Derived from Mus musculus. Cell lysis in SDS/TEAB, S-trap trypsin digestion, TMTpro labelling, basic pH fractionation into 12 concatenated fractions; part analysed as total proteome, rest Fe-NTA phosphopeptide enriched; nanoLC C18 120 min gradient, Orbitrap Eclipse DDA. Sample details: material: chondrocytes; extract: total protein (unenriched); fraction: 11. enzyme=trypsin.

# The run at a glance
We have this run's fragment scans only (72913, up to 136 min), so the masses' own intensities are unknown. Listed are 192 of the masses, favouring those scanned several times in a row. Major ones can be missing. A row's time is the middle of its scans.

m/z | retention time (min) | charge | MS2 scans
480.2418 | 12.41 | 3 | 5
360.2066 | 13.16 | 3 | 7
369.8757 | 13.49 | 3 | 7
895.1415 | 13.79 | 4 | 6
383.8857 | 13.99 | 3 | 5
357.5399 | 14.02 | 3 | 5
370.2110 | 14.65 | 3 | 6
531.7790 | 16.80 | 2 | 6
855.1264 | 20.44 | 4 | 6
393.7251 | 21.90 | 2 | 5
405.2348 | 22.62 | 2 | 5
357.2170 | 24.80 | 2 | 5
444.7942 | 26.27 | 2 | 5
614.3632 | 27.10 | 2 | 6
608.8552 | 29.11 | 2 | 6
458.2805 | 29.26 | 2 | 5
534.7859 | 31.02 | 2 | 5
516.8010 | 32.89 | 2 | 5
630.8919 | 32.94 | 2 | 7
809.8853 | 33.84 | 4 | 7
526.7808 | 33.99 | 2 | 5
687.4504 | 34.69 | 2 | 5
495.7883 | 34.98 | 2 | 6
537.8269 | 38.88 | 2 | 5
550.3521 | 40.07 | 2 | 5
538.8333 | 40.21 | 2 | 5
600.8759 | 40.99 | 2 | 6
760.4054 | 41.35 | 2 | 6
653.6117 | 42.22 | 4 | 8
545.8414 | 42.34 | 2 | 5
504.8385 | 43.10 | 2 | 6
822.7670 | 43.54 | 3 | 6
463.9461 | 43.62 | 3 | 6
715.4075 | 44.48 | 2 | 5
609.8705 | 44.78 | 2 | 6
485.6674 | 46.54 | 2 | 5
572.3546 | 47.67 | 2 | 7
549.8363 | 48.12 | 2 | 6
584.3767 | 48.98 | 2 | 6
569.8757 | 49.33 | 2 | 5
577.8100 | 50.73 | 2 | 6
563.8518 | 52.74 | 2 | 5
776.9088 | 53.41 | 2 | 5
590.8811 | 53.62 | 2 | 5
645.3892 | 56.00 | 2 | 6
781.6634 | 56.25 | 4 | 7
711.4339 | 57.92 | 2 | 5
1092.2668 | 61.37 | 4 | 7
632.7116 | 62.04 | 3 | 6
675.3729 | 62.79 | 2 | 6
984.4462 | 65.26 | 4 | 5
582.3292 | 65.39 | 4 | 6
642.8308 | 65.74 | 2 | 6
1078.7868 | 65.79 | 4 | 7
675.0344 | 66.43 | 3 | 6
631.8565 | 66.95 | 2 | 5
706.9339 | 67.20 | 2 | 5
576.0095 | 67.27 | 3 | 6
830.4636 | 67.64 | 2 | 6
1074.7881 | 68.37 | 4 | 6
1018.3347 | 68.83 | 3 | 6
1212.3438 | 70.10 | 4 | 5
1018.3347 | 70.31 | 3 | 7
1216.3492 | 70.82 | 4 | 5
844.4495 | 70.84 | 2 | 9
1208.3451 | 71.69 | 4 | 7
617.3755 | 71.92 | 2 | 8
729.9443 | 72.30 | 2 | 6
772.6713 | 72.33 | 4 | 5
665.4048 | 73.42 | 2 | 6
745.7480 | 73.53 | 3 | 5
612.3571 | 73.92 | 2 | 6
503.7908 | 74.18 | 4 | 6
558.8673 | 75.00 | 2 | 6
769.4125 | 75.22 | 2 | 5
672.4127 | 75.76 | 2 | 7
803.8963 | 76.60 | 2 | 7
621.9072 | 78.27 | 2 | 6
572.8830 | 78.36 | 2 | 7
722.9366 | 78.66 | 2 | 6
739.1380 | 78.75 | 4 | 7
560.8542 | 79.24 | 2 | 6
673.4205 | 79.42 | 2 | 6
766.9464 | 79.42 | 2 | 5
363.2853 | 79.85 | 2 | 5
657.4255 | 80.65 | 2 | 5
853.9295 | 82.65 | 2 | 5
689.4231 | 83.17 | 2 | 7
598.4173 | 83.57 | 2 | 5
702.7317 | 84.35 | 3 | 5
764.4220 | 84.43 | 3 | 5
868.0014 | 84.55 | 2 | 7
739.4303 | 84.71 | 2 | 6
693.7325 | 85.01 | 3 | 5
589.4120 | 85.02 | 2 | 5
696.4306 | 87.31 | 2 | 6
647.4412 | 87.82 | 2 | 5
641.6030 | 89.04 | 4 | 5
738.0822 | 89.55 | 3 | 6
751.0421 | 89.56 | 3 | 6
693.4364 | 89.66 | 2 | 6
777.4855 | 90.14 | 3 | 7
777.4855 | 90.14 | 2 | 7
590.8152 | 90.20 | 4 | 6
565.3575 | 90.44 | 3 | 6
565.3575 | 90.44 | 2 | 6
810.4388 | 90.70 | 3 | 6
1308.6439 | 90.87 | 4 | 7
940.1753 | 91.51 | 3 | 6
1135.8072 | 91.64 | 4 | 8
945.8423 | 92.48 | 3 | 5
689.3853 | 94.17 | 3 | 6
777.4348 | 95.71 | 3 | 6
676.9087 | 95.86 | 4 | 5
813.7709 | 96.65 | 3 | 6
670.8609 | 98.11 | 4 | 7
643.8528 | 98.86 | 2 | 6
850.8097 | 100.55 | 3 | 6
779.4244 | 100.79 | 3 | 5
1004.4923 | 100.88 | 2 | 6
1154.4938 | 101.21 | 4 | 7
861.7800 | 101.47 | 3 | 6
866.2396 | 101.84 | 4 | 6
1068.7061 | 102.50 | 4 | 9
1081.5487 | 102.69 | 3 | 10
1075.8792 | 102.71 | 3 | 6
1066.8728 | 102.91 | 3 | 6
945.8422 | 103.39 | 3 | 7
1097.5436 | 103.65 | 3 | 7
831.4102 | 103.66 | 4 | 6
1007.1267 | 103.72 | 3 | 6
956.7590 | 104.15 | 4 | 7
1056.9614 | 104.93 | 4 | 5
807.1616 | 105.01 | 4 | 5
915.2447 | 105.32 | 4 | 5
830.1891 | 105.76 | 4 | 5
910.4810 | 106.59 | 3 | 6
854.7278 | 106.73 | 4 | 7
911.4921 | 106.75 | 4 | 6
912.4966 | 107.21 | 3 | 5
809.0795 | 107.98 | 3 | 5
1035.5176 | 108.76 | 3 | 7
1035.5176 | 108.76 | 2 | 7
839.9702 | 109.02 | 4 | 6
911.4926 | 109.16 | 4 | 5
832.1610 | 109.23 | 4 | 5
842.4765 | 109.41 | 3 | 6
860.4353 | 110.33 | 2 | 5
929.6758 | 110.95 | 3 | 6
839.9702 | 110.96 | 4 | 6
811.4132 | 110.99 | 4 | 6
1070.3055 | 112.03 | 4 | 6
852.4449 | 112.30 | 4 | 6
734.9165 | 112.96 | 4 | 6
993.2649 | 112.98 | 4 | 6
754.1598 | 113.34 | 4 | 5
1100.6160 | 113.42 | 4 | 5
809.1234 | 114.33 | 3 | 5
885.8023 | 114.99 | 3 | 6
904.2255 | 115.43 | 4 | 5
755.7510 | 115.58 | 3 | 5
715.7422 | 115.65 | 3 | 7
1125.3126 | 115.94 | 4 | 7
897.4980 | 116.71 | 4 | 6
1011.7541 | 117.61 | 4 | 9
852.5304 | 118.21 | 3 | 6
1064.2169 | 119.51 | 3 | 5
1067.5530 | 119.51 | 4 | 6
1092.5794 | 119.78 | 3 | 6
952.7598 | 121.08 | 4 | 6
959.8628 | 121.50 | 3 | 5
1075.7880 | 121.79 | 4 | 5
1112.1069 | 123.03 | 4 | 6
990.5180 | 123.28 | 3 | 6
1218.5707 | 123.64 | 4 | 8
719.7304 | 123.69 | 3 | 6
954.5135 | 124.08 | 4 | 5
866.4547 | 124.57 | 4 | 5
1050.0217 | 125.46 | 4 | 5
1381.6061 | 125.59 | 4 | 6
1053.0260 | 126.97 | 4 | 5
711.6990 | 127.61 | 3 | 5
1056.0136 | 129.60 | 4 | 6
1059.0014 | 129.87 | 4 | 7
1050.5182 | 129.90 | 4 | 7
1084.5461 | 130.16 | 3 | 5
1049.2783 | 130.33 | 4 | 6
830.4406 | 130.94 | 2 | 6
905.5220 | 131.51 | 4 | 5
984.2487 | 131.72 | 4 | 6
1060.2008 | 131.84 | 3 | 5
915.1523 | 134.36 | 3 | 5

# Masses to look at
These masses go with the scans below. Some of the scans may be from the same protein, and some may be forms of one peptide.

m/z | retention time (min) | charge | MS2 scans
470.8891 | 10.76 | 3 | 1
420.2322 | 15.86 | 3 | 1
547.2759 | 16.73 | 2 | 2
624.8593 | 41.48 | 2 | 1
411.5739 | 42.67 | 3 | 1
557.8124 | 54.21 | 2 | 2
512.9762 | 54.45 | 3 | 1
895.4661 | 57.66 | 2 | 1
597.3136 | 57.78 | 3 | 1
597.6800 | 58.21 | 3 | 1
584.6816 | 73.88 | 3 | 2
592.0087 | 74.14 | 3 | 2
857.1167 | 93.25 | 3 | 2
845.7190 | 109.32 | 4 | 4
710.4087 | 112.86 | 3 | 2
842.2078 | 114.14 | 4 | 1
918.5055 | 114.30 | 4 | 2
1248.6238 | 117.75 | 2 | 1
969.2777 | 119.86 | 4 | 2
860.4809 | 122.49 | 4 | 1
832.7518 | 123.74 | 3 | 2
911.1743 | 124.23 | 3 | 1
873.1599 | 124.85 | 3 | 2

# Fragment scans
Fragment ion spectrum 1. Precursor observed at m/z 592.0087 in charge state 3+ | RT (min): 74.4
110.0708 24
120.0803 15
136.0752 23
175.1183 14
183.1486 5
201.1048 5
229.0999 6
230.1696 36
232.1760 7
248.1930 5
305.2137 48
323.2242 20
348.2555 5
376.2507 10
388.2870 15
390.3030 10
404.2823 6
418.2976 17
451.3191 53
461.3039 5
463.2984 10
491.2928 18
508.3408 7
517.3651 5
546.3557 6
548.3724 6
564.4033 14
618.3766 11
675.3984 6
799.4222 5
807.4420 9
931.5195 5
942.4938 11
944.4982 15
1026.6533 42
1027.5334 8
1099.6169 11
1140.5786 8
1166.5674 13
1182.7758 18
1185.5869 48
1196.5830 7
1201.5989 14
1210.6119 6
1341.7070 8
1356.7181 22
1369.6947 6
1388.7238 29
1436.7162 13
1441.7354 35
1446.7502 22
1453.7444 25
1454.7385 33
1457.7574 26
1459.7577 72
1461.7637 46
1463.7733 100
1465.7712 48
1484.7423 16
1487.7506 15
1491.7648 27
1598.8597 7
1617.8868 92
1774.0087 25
Sequence: unknown

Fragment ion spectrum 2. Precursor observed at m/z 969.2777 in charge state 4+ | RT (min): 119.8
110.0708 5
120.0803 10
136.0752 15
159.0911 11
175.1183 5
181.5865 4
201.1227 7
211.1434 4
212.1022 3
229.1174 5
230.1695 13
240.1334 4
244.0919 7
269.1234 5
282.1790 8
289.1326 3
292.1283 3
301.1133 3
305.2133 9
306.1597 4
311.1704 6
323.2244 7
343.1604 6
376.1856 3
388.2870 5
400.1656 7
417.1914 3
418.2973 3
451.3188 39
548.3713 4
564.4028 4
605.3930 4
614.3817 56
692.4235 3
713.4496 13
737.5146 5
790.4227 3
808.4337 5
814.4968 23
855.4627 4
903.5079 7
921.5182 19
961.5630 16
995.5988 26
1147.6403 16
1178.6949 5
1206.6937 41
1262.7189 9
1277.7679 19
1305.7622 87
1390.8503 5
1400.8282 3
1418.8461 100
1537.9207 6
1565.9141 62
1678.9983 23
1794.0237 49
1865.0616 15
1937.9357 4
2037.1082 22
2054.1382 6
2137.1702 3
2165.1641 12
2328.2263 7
Sequence: (tmtpro)-K(tmtpro)EEPNVLFLDAGDQYQGTIWFTVYK(tmtpro) (0.99)
Fragment ions:
b7	1418.85
b6	1305.76
b8	1565.91
y2	614.38
b10	1794.02
b5	1206.69
y1	451.32
b3	995.60
b9	1679.00
y4	814.50
b13	2037.11
a6	1277.77
y6	1147.64
y5	961.56
b11	1865.06
Y immonium	136.08
y3	713.45
b14	2165.16
W immonium	159.09
F immonium	120.08
whole tag	305.21
b15	2328.23
int TV	201.12
int DQ	244.09
a8	1537.92
int PNV	311.17
a5	1178.69
int LD	229.12
b1	737.51
a7	1390.85
y11 2+	855.46
int QY	292.13
a14	2137.17
int PN	212.10
int FLD	376.19
int GDQ	301.11
b7-H2O	1400.83

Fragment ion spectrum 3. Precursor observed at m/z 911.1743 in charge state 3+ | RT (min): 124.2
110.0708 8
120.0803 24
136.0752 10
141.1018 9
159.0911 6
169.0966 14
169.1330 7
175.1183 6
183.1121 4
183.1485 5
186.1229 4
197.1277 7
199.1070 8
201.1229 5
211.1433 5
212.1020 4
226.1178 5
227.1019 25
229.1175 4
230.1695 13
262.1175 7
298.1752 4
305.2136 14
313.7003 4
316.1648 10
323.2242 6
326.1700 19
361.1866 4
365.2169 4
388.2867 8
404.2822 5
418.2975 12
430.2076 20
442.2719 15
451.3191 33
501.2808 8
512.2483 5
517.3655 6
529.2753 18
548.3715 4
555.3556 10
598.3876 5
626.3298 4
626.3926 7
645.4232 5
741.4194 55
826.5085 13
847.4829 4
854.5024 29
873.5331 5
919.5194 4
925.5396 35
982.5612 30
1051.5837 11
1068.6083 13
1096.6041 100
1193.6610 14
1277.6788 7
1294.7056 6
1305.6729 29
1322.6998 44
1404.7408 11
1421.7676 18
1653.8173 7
Sequence: (tmtpro)-HIADLAGNPEVILPVPAFNVINGG (0.90)
Fragment ions:
b8	1096.60
b4	741.42
b10	1322.70
b6	925.54
b7	982.56
b5	854.50
b10-NH3	1305.67
int PE	227.10
F immonium	120.08
int PAFN	430.21
int PEV	326.17
int PAFNV	529.28
b11	1421.77
b1	442.27
whole tag	305.21
b9	1193.66
int PA	169.10
a5	826.51
a8	1068.61
b11-NH3	1404.74
int PAF	316.16
b2	555.36
int PA-CO	141.10
int PE-CO	199.11
H immonium	110.07
b3	626.39
int PV	197.13
int PV-CO	169.13
int FN	262.12
a10	1294.71
int LP	211.14
int LP-CO	183.15
int DL-CO	201.12
int NP	212.10
int DL	229.12
int FNV	361.19
b3 2+	313.70
int PVPAFN	626.33
int PVPA	365.22

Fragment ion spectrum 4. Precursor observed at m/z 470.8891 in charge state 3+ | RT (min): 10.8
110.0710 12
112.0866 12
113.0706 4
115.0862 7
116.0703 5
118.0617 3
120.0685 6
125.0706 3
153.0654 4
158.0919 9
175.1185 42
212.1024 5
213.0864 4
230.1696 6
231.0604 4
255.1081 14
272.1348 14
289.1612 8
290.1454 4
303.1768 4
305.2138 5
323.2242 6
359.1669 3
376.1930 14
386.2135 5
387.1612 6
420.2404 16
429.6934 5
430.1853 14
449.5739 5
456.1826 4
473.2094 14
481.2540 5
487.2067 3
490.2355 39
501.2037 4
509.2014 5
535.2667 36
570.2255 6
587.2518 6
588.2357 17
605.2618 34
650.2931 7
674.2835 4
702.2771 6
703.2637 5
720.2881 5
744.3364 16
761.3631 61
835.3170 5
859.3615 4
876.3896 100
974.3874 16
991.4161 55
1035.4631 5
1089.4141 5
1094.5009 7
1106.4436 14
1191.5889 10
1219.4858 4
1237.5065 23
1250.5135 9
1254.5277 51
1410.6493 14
Sequence: (tmtpro)-N(deam)DDRDNSNR (0.99)
Fragment ions:
y7	876.39
y6	761.36
y8	991.42
y1	175.12
y4	490.24
b2	535.27
y5	605.26
y5-NH3	588.24
b1	420.24
y8-NH3	974.39
y6-NH3	744.34
y4-NH3	473.21
y2-NH3	272.13
y3	376.19
y7-NH3 2+	430.19
parent	1410.65
R-NH3 immonium	112.09
y1-NH3	158.09
y2	289.16
b3	650.29
y5-H2O	587.25
int DDR	387.16
y7-H2O 2+	429.69
whole tag	305.21
b6	1035.46
y7-NH3	859.36
int DD	231.06
int DRDN	501.20
y3-NH3	359.17
y8-H2O 2+	487.21

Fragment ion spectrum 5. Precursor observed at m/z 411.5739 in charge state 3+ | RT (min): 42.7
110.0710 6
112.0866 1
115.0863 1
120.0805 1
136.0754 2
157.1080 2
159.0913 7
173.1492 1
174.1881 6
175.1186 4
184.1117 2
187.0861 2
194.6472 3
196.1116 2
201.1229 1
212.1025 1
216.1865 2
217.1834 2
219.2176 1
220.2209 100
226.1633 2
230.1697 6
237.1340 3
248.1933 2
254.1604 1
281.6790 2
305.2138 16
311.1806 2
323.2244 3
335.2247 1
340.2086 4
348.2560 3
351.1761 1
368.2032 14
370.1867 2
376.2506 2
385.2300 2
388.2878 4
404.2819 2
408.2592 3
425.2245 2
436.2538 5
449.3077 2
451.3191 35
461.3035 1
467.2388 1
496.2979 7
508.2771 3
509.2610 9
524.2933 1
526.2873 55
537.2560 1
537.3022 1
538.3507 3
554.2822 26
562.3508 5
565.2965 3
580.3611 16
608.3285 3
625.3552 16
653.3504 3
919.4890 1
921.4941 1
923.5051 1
Sequence: RPGGWVEK(tmtpro) (0.99)
Fragment ions:
a5	526.29
y1	451.32
b5	554.28
a6	625.36
whole tag	305.21
y2	580.36
b4	368.20
W immonium	159.09
y2-H2O	562.35
a4	340.21
b6	653.35
b2-NH3	237.13
y1 2+	226.16
b3	311.18
y2-H2O 2+	281.68
b5-NH3	537.26
int PGG	212.10
b4-NH3	351.18
R-NH3 immonium	112.09
b2	254.16

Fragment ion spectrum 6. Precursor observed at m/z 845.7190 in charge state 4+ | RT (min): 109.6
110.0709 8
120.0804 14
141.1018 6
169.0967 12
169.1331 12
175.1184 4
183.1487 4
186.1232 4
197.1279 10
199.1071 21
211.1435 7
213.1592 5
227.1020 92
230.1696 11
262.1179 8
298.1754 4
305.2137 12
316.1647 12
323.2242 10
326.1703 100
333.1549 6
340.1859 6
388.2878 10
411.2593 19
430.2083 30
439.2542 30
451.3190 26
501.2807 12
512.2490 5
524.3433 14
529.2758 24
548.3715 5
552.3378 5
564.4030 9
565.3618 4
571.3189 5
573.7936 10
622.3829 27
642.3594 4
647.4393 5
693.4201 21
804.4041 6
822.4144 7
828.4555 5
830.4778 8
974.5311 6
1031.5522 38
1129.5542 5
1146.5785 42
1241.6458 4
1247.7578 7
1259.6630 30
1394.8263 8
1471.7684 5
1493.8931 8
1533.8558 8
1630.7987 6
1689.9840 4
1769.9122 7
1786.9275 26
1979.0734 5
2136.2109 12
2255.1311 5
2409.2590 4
Sequence: (tmtpro)-ADLAGNPEVILPVPAFNVINGGSHAGNK(tmtpro) (0.90)
Fragment ions:
int PEV	326.17
y8	1031.55
int PEVI	439.25
int PAFN	430.21
y3	622.38
y1	451.32
int PAFNV	529.28
y4	693.42
F immonium	120.08
int PAF	316.16
whole tag	305.21
H immonium	110.07
y5	830.48
y15-NH3	1769.91
int AFN	333.15
y7	974.53
b6-H2O	828.46
int PEVIL	552.34
y2	565.36
int PAFNVI	642.36
y10-NH3	1241.65

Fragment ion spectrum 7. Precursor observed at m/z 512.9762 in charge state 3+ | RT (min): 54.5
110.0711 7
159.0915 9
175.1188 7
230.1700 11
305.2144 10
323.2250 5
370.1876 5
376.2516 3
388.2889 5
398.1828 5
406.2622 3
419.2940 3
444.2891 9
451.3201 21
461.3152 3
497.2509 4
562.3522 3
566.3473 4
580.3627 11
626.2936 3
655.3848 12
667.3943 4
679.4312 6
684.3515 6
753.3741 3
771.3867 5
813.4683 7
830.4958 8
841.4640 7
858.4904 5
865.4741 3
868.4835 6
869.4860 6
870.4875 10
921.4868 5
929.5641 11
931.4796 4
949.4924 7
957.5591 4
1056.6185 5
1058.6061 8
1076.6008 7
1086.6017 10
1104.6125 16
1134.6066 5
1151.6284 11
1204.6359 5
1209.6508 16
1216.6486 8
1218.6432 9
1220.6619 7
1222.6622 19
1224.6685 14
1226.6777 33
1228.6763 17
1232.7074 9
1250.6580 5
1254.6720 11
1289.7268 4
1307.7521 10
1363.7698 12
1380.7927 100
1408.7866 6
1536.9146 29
Against scan 5, the neutral mass is about 304.21 Da heavier. Recurring here: that scan's y1 and y2. Shifted by that mass: scan 5's b5 to 858.49, b6 to 957.56.
Sequence: (tmtpro)-RPGGWVEK(tmtpro) (0.99)
Fragment ions:
parent	1536.91
y1	451.32
b4-NH3	655.38
y2	580.36
a6	929.56
whole tag	305.21
b7	1086.60
W immonium	159.09
a7	1058.61
a5	830.50
y7	1076.60
b5-NH3	841.46
y3	679.43
b5	858.49
b6	957.56
y2-H2O	562.35
b1	461.32

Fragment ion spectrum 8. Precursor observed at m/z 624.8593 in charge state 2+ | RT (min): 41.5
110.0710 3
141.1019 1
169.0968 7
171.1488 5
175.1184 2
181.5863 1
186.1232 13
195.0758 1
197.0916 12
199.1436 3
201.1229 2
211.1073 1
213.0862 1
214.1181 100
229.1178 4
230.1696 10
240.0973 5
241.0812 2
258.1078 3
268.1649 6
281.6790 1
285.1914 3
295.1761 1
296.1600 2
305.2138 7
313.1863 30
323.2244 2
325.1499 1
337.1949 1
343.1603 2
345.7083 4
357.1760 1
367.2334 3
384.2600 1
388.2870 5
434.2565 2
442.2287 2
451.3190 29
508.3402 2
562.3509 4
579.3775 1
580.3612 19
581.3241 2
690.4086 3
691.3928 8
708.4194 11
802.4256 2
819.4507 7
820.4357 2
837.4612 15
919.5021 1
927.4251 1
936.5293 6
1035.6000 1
Sequence: VNVVEQEK(tmtpro) (0.99)
Fragment ions:
b2	214.12
b3	313.19
y1	451.32
y2	580.36
y4	837.46
a2	186.12
b2-NH3	197.09
y3	708.42
y3-NH3	691.39
y4-H2O	819.45
whole tag	305.21
y5	936.53
int EQ-H2O	240.10
int VV-CO	171.15
int VE	229.12
y2-H2O	562.35
int VV	199.14
y3-H2O	690.41
int EQ	258.11
a3	285.19
int VE-CO	201.12
b3-NH3	296.16
y4-NH3	820.44
int NVVE	442.23
b3-H2O	295.18
int VE-H2O	211.11
y6	1035.60
y5-NH3	919.50
int VEQ	357.18

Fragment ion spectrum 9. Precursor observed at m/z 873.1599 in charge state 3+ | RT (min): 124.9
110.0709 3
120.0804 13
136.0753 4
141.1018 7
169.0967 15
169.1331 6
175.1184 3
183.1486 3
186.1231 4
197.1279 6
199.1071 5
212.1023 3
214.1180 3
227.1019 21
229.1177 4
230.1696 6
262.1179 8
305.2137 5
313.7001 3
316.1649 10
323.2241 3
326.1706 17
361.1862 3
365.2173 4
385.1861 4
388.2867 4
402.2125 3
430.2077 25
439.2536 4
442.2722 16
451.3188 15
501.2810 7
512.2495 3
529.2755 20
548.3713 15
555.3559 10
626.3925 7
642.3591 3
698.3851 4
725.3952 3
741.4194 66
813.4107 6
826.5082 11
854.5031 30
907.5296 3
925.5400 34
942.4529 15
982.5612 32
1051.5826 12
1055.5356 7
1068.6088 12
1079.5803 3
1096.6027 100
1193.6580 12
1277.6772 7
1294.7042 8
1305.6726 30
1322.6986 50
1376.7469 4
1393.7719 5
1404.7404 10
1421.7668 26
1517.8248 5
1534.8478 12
Compared with scan 3, this peptide measures about 114.04 Da lighter. The peaks in common include scan 3's b4, b5, b6, b7, b8, b9, b10 and b11.
Sequence: (tmtpro)-HIADLAGNPEVILPVPAFNVIN (0.99)
Fragment ions:
b8	1096.60
b4	741.42
b10	1322.70
b6	925.54
b7	982.56
b10-NH3	1305.67
b5	854.50
b11	1421.77
int PAFN	430.21
int PE	227.10
int PAFNV	529.28
int PEV	326.17
b1	442.27
int PA	169.10
F immonium	120.08
b9	1193.66
a8	1068.61
b12	1534.85
a5	826.51
b11-NH3	1404.74
int PAF	316.16
b2	555.36
a10	1294.70
int FN	262.12
b3	626.39
int PA-CO	141.10
int PV	197.13
int PV-CO	169.13
int PE-CO	199.11
whole tag	305.21
a11	1393.77
b12-NH3	1517.82
int NV-CO	186.12
int PEVI	439.25
y2-NH3	229.12
int PVPA	365.22
int PAFNVI	642.36
int FNV	361.19
b6-H2O	907.53
int NP	212.10
H immonium	110.07
b8-NH3	1079.58
int NV	214.12
b3 2+	313.70

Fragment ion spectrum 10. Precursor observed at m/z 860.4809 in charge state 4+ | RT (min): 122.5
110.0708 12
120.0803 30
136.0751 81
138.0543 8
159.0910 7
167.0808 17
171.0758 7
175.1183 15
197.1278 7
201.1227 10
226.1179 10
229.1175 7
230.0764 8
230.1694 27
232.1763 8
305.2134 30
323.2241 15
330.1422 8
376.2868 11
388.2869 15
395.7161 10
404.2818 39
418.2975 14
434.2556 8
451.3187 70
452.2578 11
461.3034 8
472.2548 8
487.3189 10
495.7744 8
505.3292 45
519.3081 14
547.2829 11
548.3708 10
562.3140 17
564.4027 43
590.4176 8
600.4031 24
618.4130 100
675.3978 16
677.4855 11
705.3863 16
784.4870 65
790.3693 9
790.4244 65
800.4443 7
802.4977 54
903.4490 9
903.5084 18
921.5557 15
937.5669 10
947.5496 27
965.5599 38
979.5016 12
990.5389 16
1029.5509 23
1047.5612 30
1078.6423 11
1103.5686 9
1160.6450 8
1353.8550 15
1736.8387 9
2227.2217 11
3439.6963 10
Sequence: (tmtpro)-VTLPSYLAN(deam)GGDGFQM(ox)IK(tmtpro)DELLK(tmtpro) (0.85); or another sequence or form (0.15)
Fragment ions:
b3	618.41
Y immonium	136.08
y1	451.32
b5-H2O	784.49
b5	802.50
b2	505.33
y2	564.40
b1	404.28
b6	965.56
F immonium	120.08
whole tag	305.21
b6-H2O	947.55
b3-H2O	600.40
y6	1353.86
y5	921.56
y3	677.49
a1	376.29
b7	1078.64
a6	937.57
b2-H2O	487.32
a3	590.42
int N(deam)GG	230.08

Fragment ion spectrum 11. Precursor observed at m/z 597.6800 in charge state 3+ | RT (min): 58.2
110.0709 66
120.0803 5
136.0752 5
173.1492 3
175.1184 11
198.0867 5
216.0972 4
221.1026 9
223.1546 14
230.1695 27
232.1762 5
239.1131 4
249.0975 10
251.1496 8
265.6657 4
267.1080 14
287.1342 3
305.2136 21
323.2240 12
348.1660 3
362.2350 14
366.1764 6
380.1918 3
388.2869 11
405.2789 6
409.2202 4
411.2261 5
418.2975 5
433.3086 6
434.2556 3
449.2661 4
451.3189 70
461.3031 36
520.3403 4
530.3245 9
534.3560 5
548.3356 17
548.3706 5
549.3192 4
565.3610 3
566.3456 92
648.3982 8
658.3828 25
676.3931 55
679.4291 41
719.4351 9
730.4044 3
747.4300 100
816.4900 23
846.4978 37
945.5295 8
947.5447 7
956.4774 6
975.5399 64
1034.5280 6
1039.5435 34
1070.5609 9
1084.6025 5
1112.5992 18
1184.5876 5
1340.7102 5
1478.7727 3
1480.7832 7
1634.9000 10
Sequence: (tmtpro)-GVSQAVEHIN(deam)K(tmtpro) (0.99)
Fragment ions:
b5	747.43
y2	566.35
y1	451.32
H immonium	110.07
b7	975.54
b4	676.39
y3	679.43
b6	846.50
b2	461.30
b4-H2O	658.38
y4	816.49
whole tag	305.21
b8	1112.60
b3	548.34
int EH	267.11
int HI-CO	223.15
b1	362.24
int EH-H2O	249.10
b3-H2O	530.32
a5	719.44
a4	648.40
y5	945.53
int HI	251.15
a7	947.54
int VEH	366.18
a2	433.31
a8	1084.60
int SQ-H2O	198.09
b10	1340.71
a3	520.34
y2-NH3	549.32
int SQ	216.10
int EH-CO	239.11
int EHI	380.19
int SQA	287.13
b5-NH3	730.40
int VEH-H2O	348.17

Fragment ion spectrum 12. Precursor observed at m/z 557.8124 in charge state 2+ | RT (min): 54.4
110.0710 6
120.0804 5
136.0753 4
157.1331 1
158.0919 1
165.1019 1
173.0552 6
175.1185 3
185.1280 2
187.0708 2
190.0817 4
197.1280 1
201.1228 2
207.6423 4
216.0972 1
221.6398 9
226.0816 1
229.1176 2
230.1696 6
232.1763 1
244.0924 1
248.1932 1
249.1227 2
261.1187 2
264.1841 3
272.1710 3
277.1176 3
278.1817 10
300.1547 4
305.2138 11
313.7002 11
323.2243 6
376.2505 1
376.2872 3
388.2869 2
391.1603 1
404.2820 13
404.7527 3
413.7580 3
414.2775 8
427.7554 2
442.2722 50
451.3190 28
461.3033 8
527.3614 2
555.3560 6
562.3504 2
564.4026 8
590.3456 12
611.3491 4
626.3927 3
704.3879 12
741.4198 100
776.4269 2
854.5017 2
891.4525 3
Relative to scan 9, the neutral mass is about 1502.85 Da lighter. The peaks in common include scan 9's b1, b2, b3, b4 and b5.
Sequence: (tmtpro)-HIADLAGN (0.98)
Fragment ions:
b4	741.42
b1	442.27
whole tag	305.21
a1	414.28
b2	555.36
y2-NH3	173.06
H immonium	110.07
y2	190.08
int IAD	300.15
b3	626.39
int DL-CO	201.12
b5 2+	427.76
b5	854.50
int AD	187.07
a2	527.36
int DL	229.12
y3	261.12
int IA	185.13
y3-NH3	244.09
int IA-CO	157.13

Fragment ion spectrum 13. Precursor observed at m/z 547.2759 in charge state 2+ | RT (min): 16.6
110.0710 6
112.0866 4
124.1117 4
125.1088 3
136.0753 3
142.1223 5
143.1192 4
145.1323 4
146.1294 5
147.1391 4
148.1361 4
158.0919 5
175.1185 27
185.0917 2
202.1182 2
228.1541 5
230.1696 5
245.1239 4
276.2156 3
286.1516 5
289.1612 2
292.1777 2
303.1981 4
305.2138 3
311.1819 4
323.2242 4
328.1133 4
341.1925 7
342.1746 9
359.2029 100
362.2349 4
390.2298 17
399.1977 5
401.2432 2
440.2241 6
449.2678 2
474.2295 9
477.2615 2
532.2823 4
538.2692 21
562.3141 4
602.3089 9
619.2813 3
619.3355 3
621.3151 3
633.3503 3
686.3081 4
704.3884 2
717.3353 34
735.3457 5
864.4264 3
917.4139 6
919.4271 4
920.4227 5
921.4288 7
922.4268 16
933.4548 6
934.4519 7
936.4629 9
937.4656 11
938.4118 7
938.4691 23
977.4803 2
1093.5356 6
Sequence: none found

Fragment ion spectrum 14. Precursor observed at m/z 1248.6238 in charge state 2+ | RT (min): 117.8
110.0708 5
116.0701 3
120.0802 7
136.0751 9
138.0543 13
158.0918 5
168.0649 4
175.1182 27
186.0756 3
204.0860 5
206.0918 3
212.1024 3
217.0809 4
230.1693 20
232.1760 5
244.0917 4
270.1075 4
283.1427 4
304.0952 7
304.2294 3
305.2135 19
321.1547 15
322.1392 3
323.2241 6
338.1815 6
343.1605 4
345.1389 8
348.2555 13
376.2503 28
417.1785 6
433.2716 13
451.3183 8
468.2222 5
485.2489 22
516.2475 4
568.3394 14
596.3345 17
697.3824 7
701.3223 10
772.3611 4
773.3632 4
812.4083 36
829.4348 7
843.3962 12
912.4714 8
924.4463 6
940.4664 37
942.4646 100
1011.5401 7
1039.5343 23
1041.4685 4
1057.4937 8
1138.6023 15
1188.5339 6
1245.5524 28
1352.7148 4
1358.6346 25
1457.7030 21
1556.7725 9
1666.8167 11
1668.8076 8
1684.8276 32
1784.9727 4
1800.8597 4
Sequence: (tmtpro)-AGYTDQVVIGMDVAASEFYR (0.99)
Fragment ions:
y8	942.46
b6	940.47
b5	812.41
y15	1684.83
b1	376.25
y11	1245.55
y1	175.12
y12	1358.63
b7	1039.53
y3	485.25
y13	1457.70
whole tag	305.21
b3	596.33
b8	1138.60
y2-NH3	321.15
a3	568.34
b2	433.27
a1	348.26
y7	843.40
y15-H2O	1666.82
y5	701.32
Y immonium	136.08
y14	1556.77
a6	912.47
y9	1057.49
int TDQ	345.14
b4	697.38
a7	1011.54
int GMD	304.10
F immonium	120.08
y10	1188.53
int IGMD	417.18
y8-H2O	924.45
y2	338.18
y3-NH3	468.22
y1-NH3	158.09
int DQ	244.09
y6	772.36
int TD	217.08
int DQV	343.16
int GYT	322.14

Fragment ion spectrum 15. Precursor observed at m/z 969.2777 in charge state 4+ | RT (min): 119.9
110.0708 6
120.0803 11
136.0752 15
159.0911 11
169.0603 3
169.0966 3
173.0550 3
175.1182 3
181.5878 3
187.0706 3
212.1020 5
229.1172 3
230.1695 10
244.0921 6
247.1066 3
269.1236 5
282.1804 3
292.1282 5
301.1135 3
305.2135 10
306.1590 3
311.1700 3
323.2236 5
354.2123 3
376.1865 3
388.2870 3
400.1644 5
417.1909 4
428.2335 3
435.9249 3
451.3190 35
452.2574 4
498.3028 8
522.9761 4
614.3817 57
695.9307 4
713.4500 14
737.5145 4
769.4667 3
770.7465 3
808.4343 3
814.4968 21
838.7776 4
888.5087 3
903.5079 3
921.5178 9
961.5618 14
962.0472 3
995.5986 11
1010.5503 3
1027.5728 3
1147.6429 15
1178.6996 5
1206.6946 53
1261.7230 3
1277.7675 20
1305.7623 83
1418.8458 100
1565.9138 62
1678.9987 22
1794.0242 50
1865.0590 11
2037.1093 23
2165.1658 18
The same precursor as scan 2 and at about the same time. Recurring here: that scan's b13, b14, y1, y2, y3, y4, y5 and y6.
Sequence: (tmtpro)-K(tmtpro)EEPNVLFLDAGDQYQGTIWFTVYK(tmtpro) (0.99)
Fragment ions:
b7	1418.85
b6	1305.76
b8	1565.91
y2	614.38
b5	1206.69
b10	1794.02
y1	451.32
b13	2037.11
b9	1679.00
y4	814.50
a6	1277.77
b14	2165.17
Y immonium	136.08
y6	1147.64
y3	713.45
y5	961.56
b3	995.60
b11	1865.06
W immonium	159.09
F immonium	120.08
whole tag	305.21
b3 2+	498.30
int DQ	244.09
a5	1178.70
int QY	292.13
int PN	212.10
b1	737.51
int DA	187.07
b10-H2O 2+	888.51
int GDQ	301.11
b13-NH3 2+	1010.55
int LD	229.12
int PNV	311.17
int GD	173.06
int FLD	376.19

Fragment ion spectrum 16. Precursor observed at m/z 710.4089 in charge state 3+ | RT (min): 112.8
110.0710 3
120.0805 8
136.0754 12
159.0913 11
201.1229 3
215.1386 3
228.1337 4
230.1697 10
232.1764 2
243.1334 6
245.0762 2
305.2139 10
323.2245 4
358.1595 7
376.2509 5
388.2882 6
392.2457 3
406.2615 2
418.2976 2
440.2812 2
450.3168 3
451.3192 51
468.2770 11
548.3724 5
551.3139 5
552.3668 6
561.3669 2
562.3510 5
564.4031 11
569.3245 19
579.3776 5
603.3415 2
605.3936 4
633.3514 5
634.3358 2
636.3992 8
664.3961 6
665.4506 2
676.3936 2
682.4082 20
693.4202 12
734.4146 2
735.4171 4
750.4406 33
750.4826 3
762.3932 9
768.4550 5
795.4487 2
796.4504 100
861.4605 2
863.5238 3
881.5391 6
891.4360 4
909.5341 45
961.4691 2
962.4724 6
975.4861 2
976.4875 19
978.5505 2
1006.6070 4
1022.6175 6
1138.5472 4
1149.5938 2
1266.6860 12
Sequence: (tmtpro)-YTLNILEDIGGGQK(tmtpro) (0.99)
Fragment ions:
b4	796.45
y1	451.32
b5	909.53
y5	750.44
b3	682.41
b2	569.32
y4	693.42
Y immonium	136.08
b8	1266.69
b1	468.28
whole tag	305.21
y3	636.40
int LED	358.16
int LE	243.13
b3-H2O	664.40
a5	881.54
b6	1022.62
y2-NH3	562.35
b2-H2O	551.31
a4	768.46
y2	579.38
int LN	228.13
int TL	215.14
y6	863.52
y7	978.55
y4-NH3	676.39
int ED	245.08
a1	440.28
y2-H2O	561.37

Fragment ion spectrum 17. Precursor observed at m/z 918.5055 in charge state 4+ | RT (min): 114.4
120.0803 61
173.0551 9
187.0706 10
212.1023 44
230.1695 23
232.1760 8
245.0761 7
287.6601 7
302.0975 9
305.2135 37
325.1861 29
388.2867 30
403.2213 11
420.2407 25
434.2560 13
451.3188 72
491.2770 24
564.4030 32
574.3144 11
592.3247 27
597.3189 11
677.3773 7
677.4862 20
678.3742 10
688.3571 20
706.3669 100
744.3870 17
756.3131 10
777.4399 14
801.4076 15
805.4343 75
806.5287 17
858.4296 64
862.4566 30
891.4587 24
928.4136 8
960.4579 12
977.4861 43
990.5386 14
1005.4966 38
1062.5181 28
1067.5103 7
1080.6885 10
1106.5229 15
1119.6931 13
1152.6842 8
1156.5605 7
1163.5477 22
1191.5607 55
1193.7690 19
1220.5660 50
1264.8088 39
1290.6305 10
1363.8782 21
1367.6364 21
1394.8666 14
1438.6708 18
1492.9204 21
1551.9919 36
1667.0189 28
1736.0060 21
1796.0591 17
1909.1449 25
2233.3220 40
Sequence: (tmtpro)-DATNVGDEGGFAPNILEN(deam)K(tmtpro)EALELLK(tmtpro) (0.98)
Fragment ions:
b4	706.37
b5	805.43
y1	451.32
F immonium	120.08
b10	1220.57
int PN	212.10
b7	977.49
y14	2233.32
whole tag	305.21
y8	1551.99
y2	564.40
b6	862.46
int PNI	325.19
y9	1667.02
b3	592.32
y11	1909.14
b1	420.24
b2	491.28
b9	1163.55
b11	1367.64
y3	677.49
b4-H2O	688.36
b12	1438.67
y10	1796.06
y4	806.53
b8	1106.52
a5	777.44
y7	1119.69
b7-NH3	960.46
b3-H2O	574.31
a4	678.37
int EG	187.07
int GD	173.06
int GDE	302.10
y15 2+	1152.68
int DE	245.08
int EN(deam)K(tmtpro)	677.38

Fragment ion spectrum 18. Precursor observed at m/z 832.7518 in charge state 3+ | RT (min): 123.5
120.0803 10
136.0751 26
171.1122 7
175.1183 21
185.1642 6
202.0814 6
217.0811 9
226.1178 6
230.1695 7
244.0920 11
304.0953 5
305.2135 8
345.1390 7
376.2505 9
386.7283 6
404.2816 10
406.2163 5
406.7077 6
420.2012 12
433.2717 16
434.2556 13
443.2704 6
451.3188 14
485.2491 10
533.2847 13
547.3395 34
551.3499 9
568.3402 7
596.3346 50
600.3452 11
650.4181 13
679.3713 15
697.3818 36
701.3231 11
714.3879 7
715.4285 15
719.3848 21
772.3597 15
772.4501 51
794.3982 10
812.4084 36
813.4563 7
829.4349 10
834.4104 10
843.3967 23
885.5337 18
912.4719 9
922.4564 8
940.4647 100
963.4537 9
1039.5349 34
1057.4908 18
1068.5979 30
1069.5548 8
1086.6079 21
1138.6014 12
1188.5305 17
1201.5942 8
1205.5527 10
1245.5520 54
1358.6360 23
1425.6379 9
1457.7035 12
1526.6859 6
The same neutral mass as scan 14, in a different charge state, but 6 min later. Recurring here: that scan's y5, y6, y7, y9, y10, y11, y12 and y13.
Sequence: (tmtpro)-AGYTDQVVIGMDVAASEFYR (0.99)
Fragment ions:
b6	940.46
y11	1245.55
b3	596.33
b5	812.41
b4	697.38
b7	1039.53
Y immonium	136.08
y12	1358.64
y7	843.40
y1	175.12
y9	1057.49
y10	1188.53
b2	433.27
b4-H2O	679.37
y6	772.36
b8	1138.60
y13	1457.70
int DQ	244.09
y5	701.32
y15-NH3 2+	834.41
y3	485.25
b5-H2O	794.40
F immonium	120.08
int TD	217.08
a6	912.47
b1	376.25
b6-H2O	922.46
whole tag	305.21
a3	568.34
int TDQ	345.14
int IG	171.11
int GMD	304.10
Likely also present: (tmtpro)-VFVSTDDLLDC(cam)LVNPQVTR (3+, m/z 832.44): b2 551.35, y5 600.35, b3 650.42, y6 714.39, y7 813.46, y10 1201.59

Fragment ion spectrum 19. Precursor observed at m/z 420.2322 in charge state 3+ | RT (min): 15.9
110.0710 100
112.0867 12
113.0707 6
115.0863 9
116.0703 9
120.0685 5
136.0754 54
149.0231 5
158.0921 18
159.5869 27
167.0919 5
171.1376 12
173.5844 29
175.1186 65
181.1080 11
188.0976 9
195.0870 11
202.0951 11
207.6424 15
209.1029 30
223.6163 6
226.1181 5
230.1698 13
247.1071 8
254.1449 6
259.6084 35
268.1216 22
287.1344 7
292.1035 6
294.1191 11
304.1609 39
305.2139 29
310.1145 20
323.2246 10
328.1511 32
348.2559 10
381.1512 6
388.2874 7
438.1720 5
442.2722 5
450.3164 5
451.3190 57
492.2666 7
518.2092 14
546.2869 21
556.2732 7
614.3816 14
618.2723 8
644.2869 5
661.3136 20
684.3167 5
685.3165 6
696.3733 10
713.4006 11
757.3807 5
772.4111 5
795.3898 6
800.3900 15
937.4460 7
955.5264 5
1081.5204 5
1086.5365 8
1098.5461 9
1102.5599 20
Sequence: (tmtpro)-HRDLEER (0.99)
Fragment ions:
H immonium	110.07
y1	175.12
y2	304.16
whole tag	305.21
y4	546.29
y5	661.31
y1-NH3	158.09
y6-NH3	800.39
R-NH3 immonium	112.09
b3	713.40
b3-NH3	696.37
y2-NH3	287.13
b1	442.27
y5-NH3	644.29
b5	955.53

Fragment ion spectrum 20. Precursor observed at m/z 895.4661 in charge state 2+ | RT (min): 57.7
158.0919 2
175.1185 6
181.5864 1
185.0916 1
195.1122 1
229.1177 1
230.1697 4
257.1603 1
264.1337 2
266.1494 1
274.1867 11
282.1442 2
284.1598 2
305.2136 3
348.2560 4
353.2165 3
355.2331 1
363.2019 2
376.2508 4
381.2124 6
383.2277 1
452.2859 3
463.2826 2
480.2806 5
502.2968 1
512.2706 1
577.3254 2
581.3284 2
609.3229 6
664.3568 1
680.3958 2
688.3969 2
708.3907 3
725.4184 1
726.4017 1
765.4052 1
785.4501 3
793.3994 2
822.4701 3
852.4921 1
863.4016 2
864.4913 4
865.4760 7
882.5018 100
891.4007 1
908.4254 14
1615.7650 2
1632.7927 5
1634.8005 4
Sequence: (tmtpro)-ASNSEDPPSVVEVR (0.99)
Fragment ions:
y8	882.50
b6	908.43
y2	274.19
y8-NH3	865.48
y1	175.12
int PPSVVE	609.32
int PPSV	381.21
int PPSVV	480.28
b1	376.25
y8-H2O	864.49
a1	348.26
whole tag	305.21
y7	785.45
int PPS	282.14
b5	793.40
b3	577.33
int PSV	284.16
y6	688.40
y1-NH3	158.09
b2	463.28
int PPS-H2O	264.13
int PS	185.09
int PSVVE	512.27
int PP	195.11
b4	664.36
int PSV-H2O	266.15
y4	502.30
b6-NH3	891.40
int VE	229.12
a5	765.41
int PSVV	383.23
y2-NH3	257.16

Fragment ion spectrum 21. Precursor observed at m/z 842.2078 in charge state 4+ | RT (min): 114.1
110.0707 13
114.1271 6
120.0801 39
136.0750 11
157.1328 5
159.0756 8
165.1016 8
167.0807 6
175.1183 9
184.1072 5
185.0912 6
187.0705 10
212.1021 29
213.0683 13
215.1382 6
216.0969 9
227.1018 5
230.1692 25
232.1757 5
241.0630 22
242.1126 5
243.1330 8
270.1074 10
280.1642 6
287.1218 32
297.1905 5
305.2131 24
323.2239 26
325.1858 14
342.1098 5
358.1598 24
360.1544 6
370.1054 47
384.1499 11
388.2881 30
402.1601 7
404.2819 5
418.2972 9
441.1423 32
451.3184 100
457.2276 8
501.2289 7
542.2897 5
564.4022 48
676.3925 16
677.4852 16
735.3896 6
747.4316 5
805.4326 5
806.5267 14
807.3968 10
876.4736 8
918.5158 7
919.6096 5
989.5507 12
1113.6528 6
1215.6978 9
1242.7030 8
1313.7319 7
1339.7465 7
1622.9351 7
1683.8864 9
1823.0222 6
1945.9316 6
Relative to scan 17, this peptide measures about 305.19 Da lighter. Shared peaks include that scan's y1, y2, y3 and y4.
Sequence: DATNVGDEGGFAPNILENK(tmtpro)EALELLK(tmtpro) (0.90)
Fragment ions:
y1	451.32
y2	564.40
F immonium	120.08
whole tag	305.21
y3	677.49
int ENK(tmtpro)	676.39
int PNI	325.19
y4	806.53
b4-H2O	384.15
b3-H2O	270.11
b2	187.07
a2	159.08
b5	501.23
b4	402.16
int ENK(tmtpro)E	805.43
int NK(tmtpro)EA	747.43
y5	919.61

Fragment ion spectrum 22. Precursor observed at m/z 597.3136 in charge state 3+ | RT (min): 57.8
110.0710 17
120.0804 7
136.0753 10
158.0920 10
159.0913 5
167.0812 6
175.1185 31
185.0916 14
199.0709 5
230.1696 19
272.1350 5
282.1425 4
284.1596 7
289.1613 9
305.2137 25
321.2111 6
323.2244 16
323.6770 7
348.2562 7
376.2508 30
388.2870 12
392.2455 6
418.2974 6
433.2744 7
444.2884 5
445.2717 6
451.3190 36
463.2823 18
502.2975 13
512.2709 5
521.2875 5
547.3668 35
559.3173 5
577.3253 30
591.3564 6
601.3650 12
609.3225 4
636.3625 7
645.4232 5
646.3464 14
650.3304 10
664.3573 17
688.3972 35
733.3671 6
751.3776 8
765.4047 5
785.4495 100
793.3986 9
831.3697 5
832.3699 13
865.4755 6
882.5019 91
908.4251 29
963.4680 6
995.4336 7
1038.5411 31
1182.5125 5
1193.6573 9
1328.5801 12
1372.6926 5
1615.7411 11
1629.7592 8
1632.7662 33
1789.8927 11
The same neutral mass as scan 20, in a different charge state and at about the same time. Recurring here: that scan's b4, b5, b6, y1, y4, y6, y7 and y8.
Sequence: (tmtpro)-ASNSEDPPSVVEVR (0.99)
Fragment ions:
y7	785.45
y8	882.50
y6	688.40
y1	175.12
b1	376.25
b3	577.33
b6	908.43
whole tag	305.21
b2	463.28
b4	664.36
int PS	185.09
b4-H2O	646.35
y4	502.30
y5	601.37
y1-NH3	158.09
b5	793.40
a4	636.36
int PSV	284.16
a1	348.26
b2-H2O	445.27
int PS-H2O	167.08
y8-NH3	865.48
int PSVVE	512.27
a5	765.40
b3-H2O	559.32
int PPS	282.14
int PPSVVE	609.32

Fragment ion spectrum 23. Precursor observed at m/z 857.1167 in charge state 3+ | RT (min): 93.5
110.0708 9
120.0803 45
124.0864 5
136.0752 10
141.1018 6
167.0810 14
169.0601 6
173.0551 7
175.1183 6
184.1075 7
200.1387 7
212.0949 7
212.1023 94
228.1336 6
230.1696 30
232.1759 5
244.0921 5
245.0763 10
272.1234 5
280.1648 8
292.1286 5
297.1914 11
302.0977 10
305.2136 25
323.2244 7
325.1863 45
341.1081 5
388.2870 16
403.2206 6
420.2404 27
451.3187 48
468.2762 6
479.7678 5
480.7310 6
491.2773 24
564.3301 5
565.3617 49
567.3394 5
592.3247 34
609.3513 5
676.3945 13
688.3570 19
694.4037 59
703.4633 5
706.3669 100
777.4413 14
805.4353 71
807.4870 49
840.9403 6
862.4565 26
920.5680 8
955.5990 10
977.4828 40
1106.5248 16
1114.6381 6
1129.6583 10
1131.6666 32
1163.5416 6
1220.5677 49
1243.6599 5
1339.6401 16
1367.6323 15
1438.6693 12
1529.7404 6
Compared with scan 17, the neutral mass is about 1101.66 Da lighter. Shared peaks include scan 17's b6, b7, b8, b9, b10, b11, b12 and y1. Shifted by that mass: that scan's y9 to 565.36 (y2 here), y10 to 694.40 (y3 here), y11 to 807.49 (y4 here), y14 to 1131.67 (y7 here).
Sequence: (tmtpro)-DATNVGDEGGFAPNILENK(tmtpro) (0.99)
Fragment ions:
b4	706.37
int PN	212.10
b5	805.44
y3	694.40
b10	1220.57
y2	565.36
y4	807.49
y1	451.32
F immonium	120.08
int PNI	325.19
b7	977.48
b3	592.32
y7	1131.67
b1	420.24
b6	862.46
whole tag	305.21
b2	491.28
b4-H2O	688.36
b8	1106.52
a11	1339.64
b11	1367.63
a5	777.44
y3-H2O	676.39
b12	1438.67
int GDE	302.10
int DE	245.08
y5	920.57
int PN-CO	184.11
int NI-CO	200.14
int GD	173.06
int NI	228.13
y7-NH3	1114.64
b9	1163.54
a3	564.33
int VGD	272.12
int EN	244.09

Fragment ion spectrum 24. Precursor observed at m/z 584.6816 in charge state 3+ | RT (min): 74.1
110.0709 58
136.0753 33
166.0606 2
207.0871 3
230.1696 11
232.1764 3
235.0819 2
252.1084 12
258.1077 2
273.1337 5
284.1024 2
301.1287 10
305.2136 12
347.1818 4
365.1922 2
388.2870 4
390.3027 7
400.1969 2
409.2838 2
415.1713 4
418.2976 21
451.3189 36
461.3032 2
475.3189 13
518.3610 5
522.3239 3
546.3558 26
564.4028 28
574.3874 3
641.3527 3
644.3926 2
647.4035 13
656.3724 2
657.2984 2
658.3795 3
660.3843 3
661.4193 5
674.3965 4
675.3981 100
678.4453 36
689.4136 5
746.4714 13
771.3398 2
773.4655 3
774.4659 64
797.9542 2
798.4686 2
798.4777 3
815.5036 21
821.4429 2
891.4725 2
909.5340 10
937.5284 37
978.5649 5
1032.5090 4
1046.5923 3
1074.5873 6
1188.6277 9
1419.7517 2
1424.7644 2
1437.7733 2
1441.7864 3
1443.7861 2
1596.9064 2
Sequence: (tmtpro)-IGAEVYHNLK(tmtpro) (0.99)
Fragment ions:
b4	675.40
b5	774.47
H immonium	110.07
b6	937.53
y3	678.45
y1	451.32
Y immonium	136.08
y2	564.40
b3	546.36
y4	815.50
b1	418.30
b2	475.32
a5	746.47
a4	647.40
whole tag	305.21
int HN	252.11
a6	909.53
int YH	301.13
b8	1188.63
a1	390.30
b7	1074.59
y3-NH3	661.42
y5	978.56
int YH-CO	273.13
a3	518.36
int YHN	415.17
y4-NH3	798.48
a7	1046.59
int GAE	258.11
int HNL	365.19
int VYH	400.20

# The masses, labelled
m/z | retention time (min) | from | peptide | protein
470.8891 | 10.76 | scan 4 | (tmtpro)-N(deam)DDRDNSNR | Scaf4
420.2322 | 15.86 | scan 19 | (tmtpro)-HRDLEER | Scaf4
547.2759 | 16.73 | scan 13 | unlabelled | -
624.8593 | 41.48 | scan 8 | VNVVEQEK(tmtpro) | Eno1
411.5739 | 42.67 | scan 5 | RPGGWVEK(tmtpro) | Atp1a1
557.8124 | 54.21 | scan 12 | (tmtpro)-HIADLAGN | Eno1 (or a close relative)
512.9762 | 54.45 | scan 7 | (tmtpro)-RPGGWVEK(tmtpro) | Atp1a1
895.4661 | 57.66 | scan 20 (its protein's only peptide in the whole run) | (tmtpro)-ASNSEDPPSVVEVR | Dpp7 (rests on one peptide)
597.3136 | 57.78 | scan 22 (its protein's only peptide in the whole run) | (tmtpro)-ASNSEDPPSVVEVR | Dpp7 (rests on one peptide)
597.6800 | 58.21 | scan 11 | (tmtpro)-GVSQAVEHIN(deam)K(tmtpro) | Eno1
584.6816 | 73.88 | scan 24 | (tmtpro)-IGAEVYHNLK(tmtpro) | Eno1
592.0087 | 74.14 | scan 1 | unlabelled | -
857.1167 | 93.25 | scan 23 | (tmtpro)-DATNVGDEGGFAPNILENK(tmtpro) | Eno1
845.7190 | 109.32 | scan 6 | (tmtpro)-ADLAGNPEVILPVPAFNVINGGSHAGNK(tmtpro) | Eno1
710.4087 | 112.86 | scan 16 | (tmtpro)-YTLNILEDIGGGQK(tmtpro) | Lcp1
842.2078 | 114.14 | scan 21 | DATNVGDEGGFAPNILENK(tmtpro)EALELLK(tmtpro) | Eno1
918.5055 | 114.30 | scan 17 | (tmtpro)-DATNVGDEGGFAPNILEN(deam)K(tmtpro)EALELLK(tmtpro) | Eno1
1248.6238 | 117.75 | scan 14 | (tmtpro)-AGYTDQVVIGMDVAASEFYR | Eno1
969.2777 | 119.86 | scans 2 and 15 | (tmtpro)-K(tmtpro)EEPNVLFLDAGDQYQGTIWFTVYK(tmtpro) | Nt5e
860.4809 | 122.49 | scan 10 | (tmtpro)-VTLPSYLAN(deam)GGDGFQM(ox)IK(tmtpro)DELLK(tmtpro) | Nt5e
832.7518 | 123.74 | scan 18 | (tmtpro)-AGYTDQVVIGMDVAASEFYR | Eno1
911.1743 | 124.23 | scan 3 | (tmtpro)-HIADLAGNPEVILPVPAFNVINGG | Eno1
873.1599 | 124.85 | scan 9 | (tmtpro)-HIADLAGNPEVILPVPAFNVIN | Eno1

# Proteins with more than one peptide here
- Scans 2, 10 and 15: 2 peptides of 5'-nucleotidase (Nt5e, Q61503). These scans cover residues 75-99 and 497-519 of its 576 residues.
- Scans 3, 6, 8, 9, 11, 12, 14, 17, 18, 21, 23 and 24: 10 peptides of Alpha-enolase (Eno1, P17182). These scans cover residues 61-71, 82-89, 133-162, 184-193, 203-228 and 234-253 of its 434 residues. 1 of the peptides could also come from a close relative.
- Scans 4 and 19: 2 peptides of SR-related and CTD-associated factor 4 (Scaf4, Q7TSH6). These scans cover residues 1058-1066 and 1081-1087 of its 1183 residues.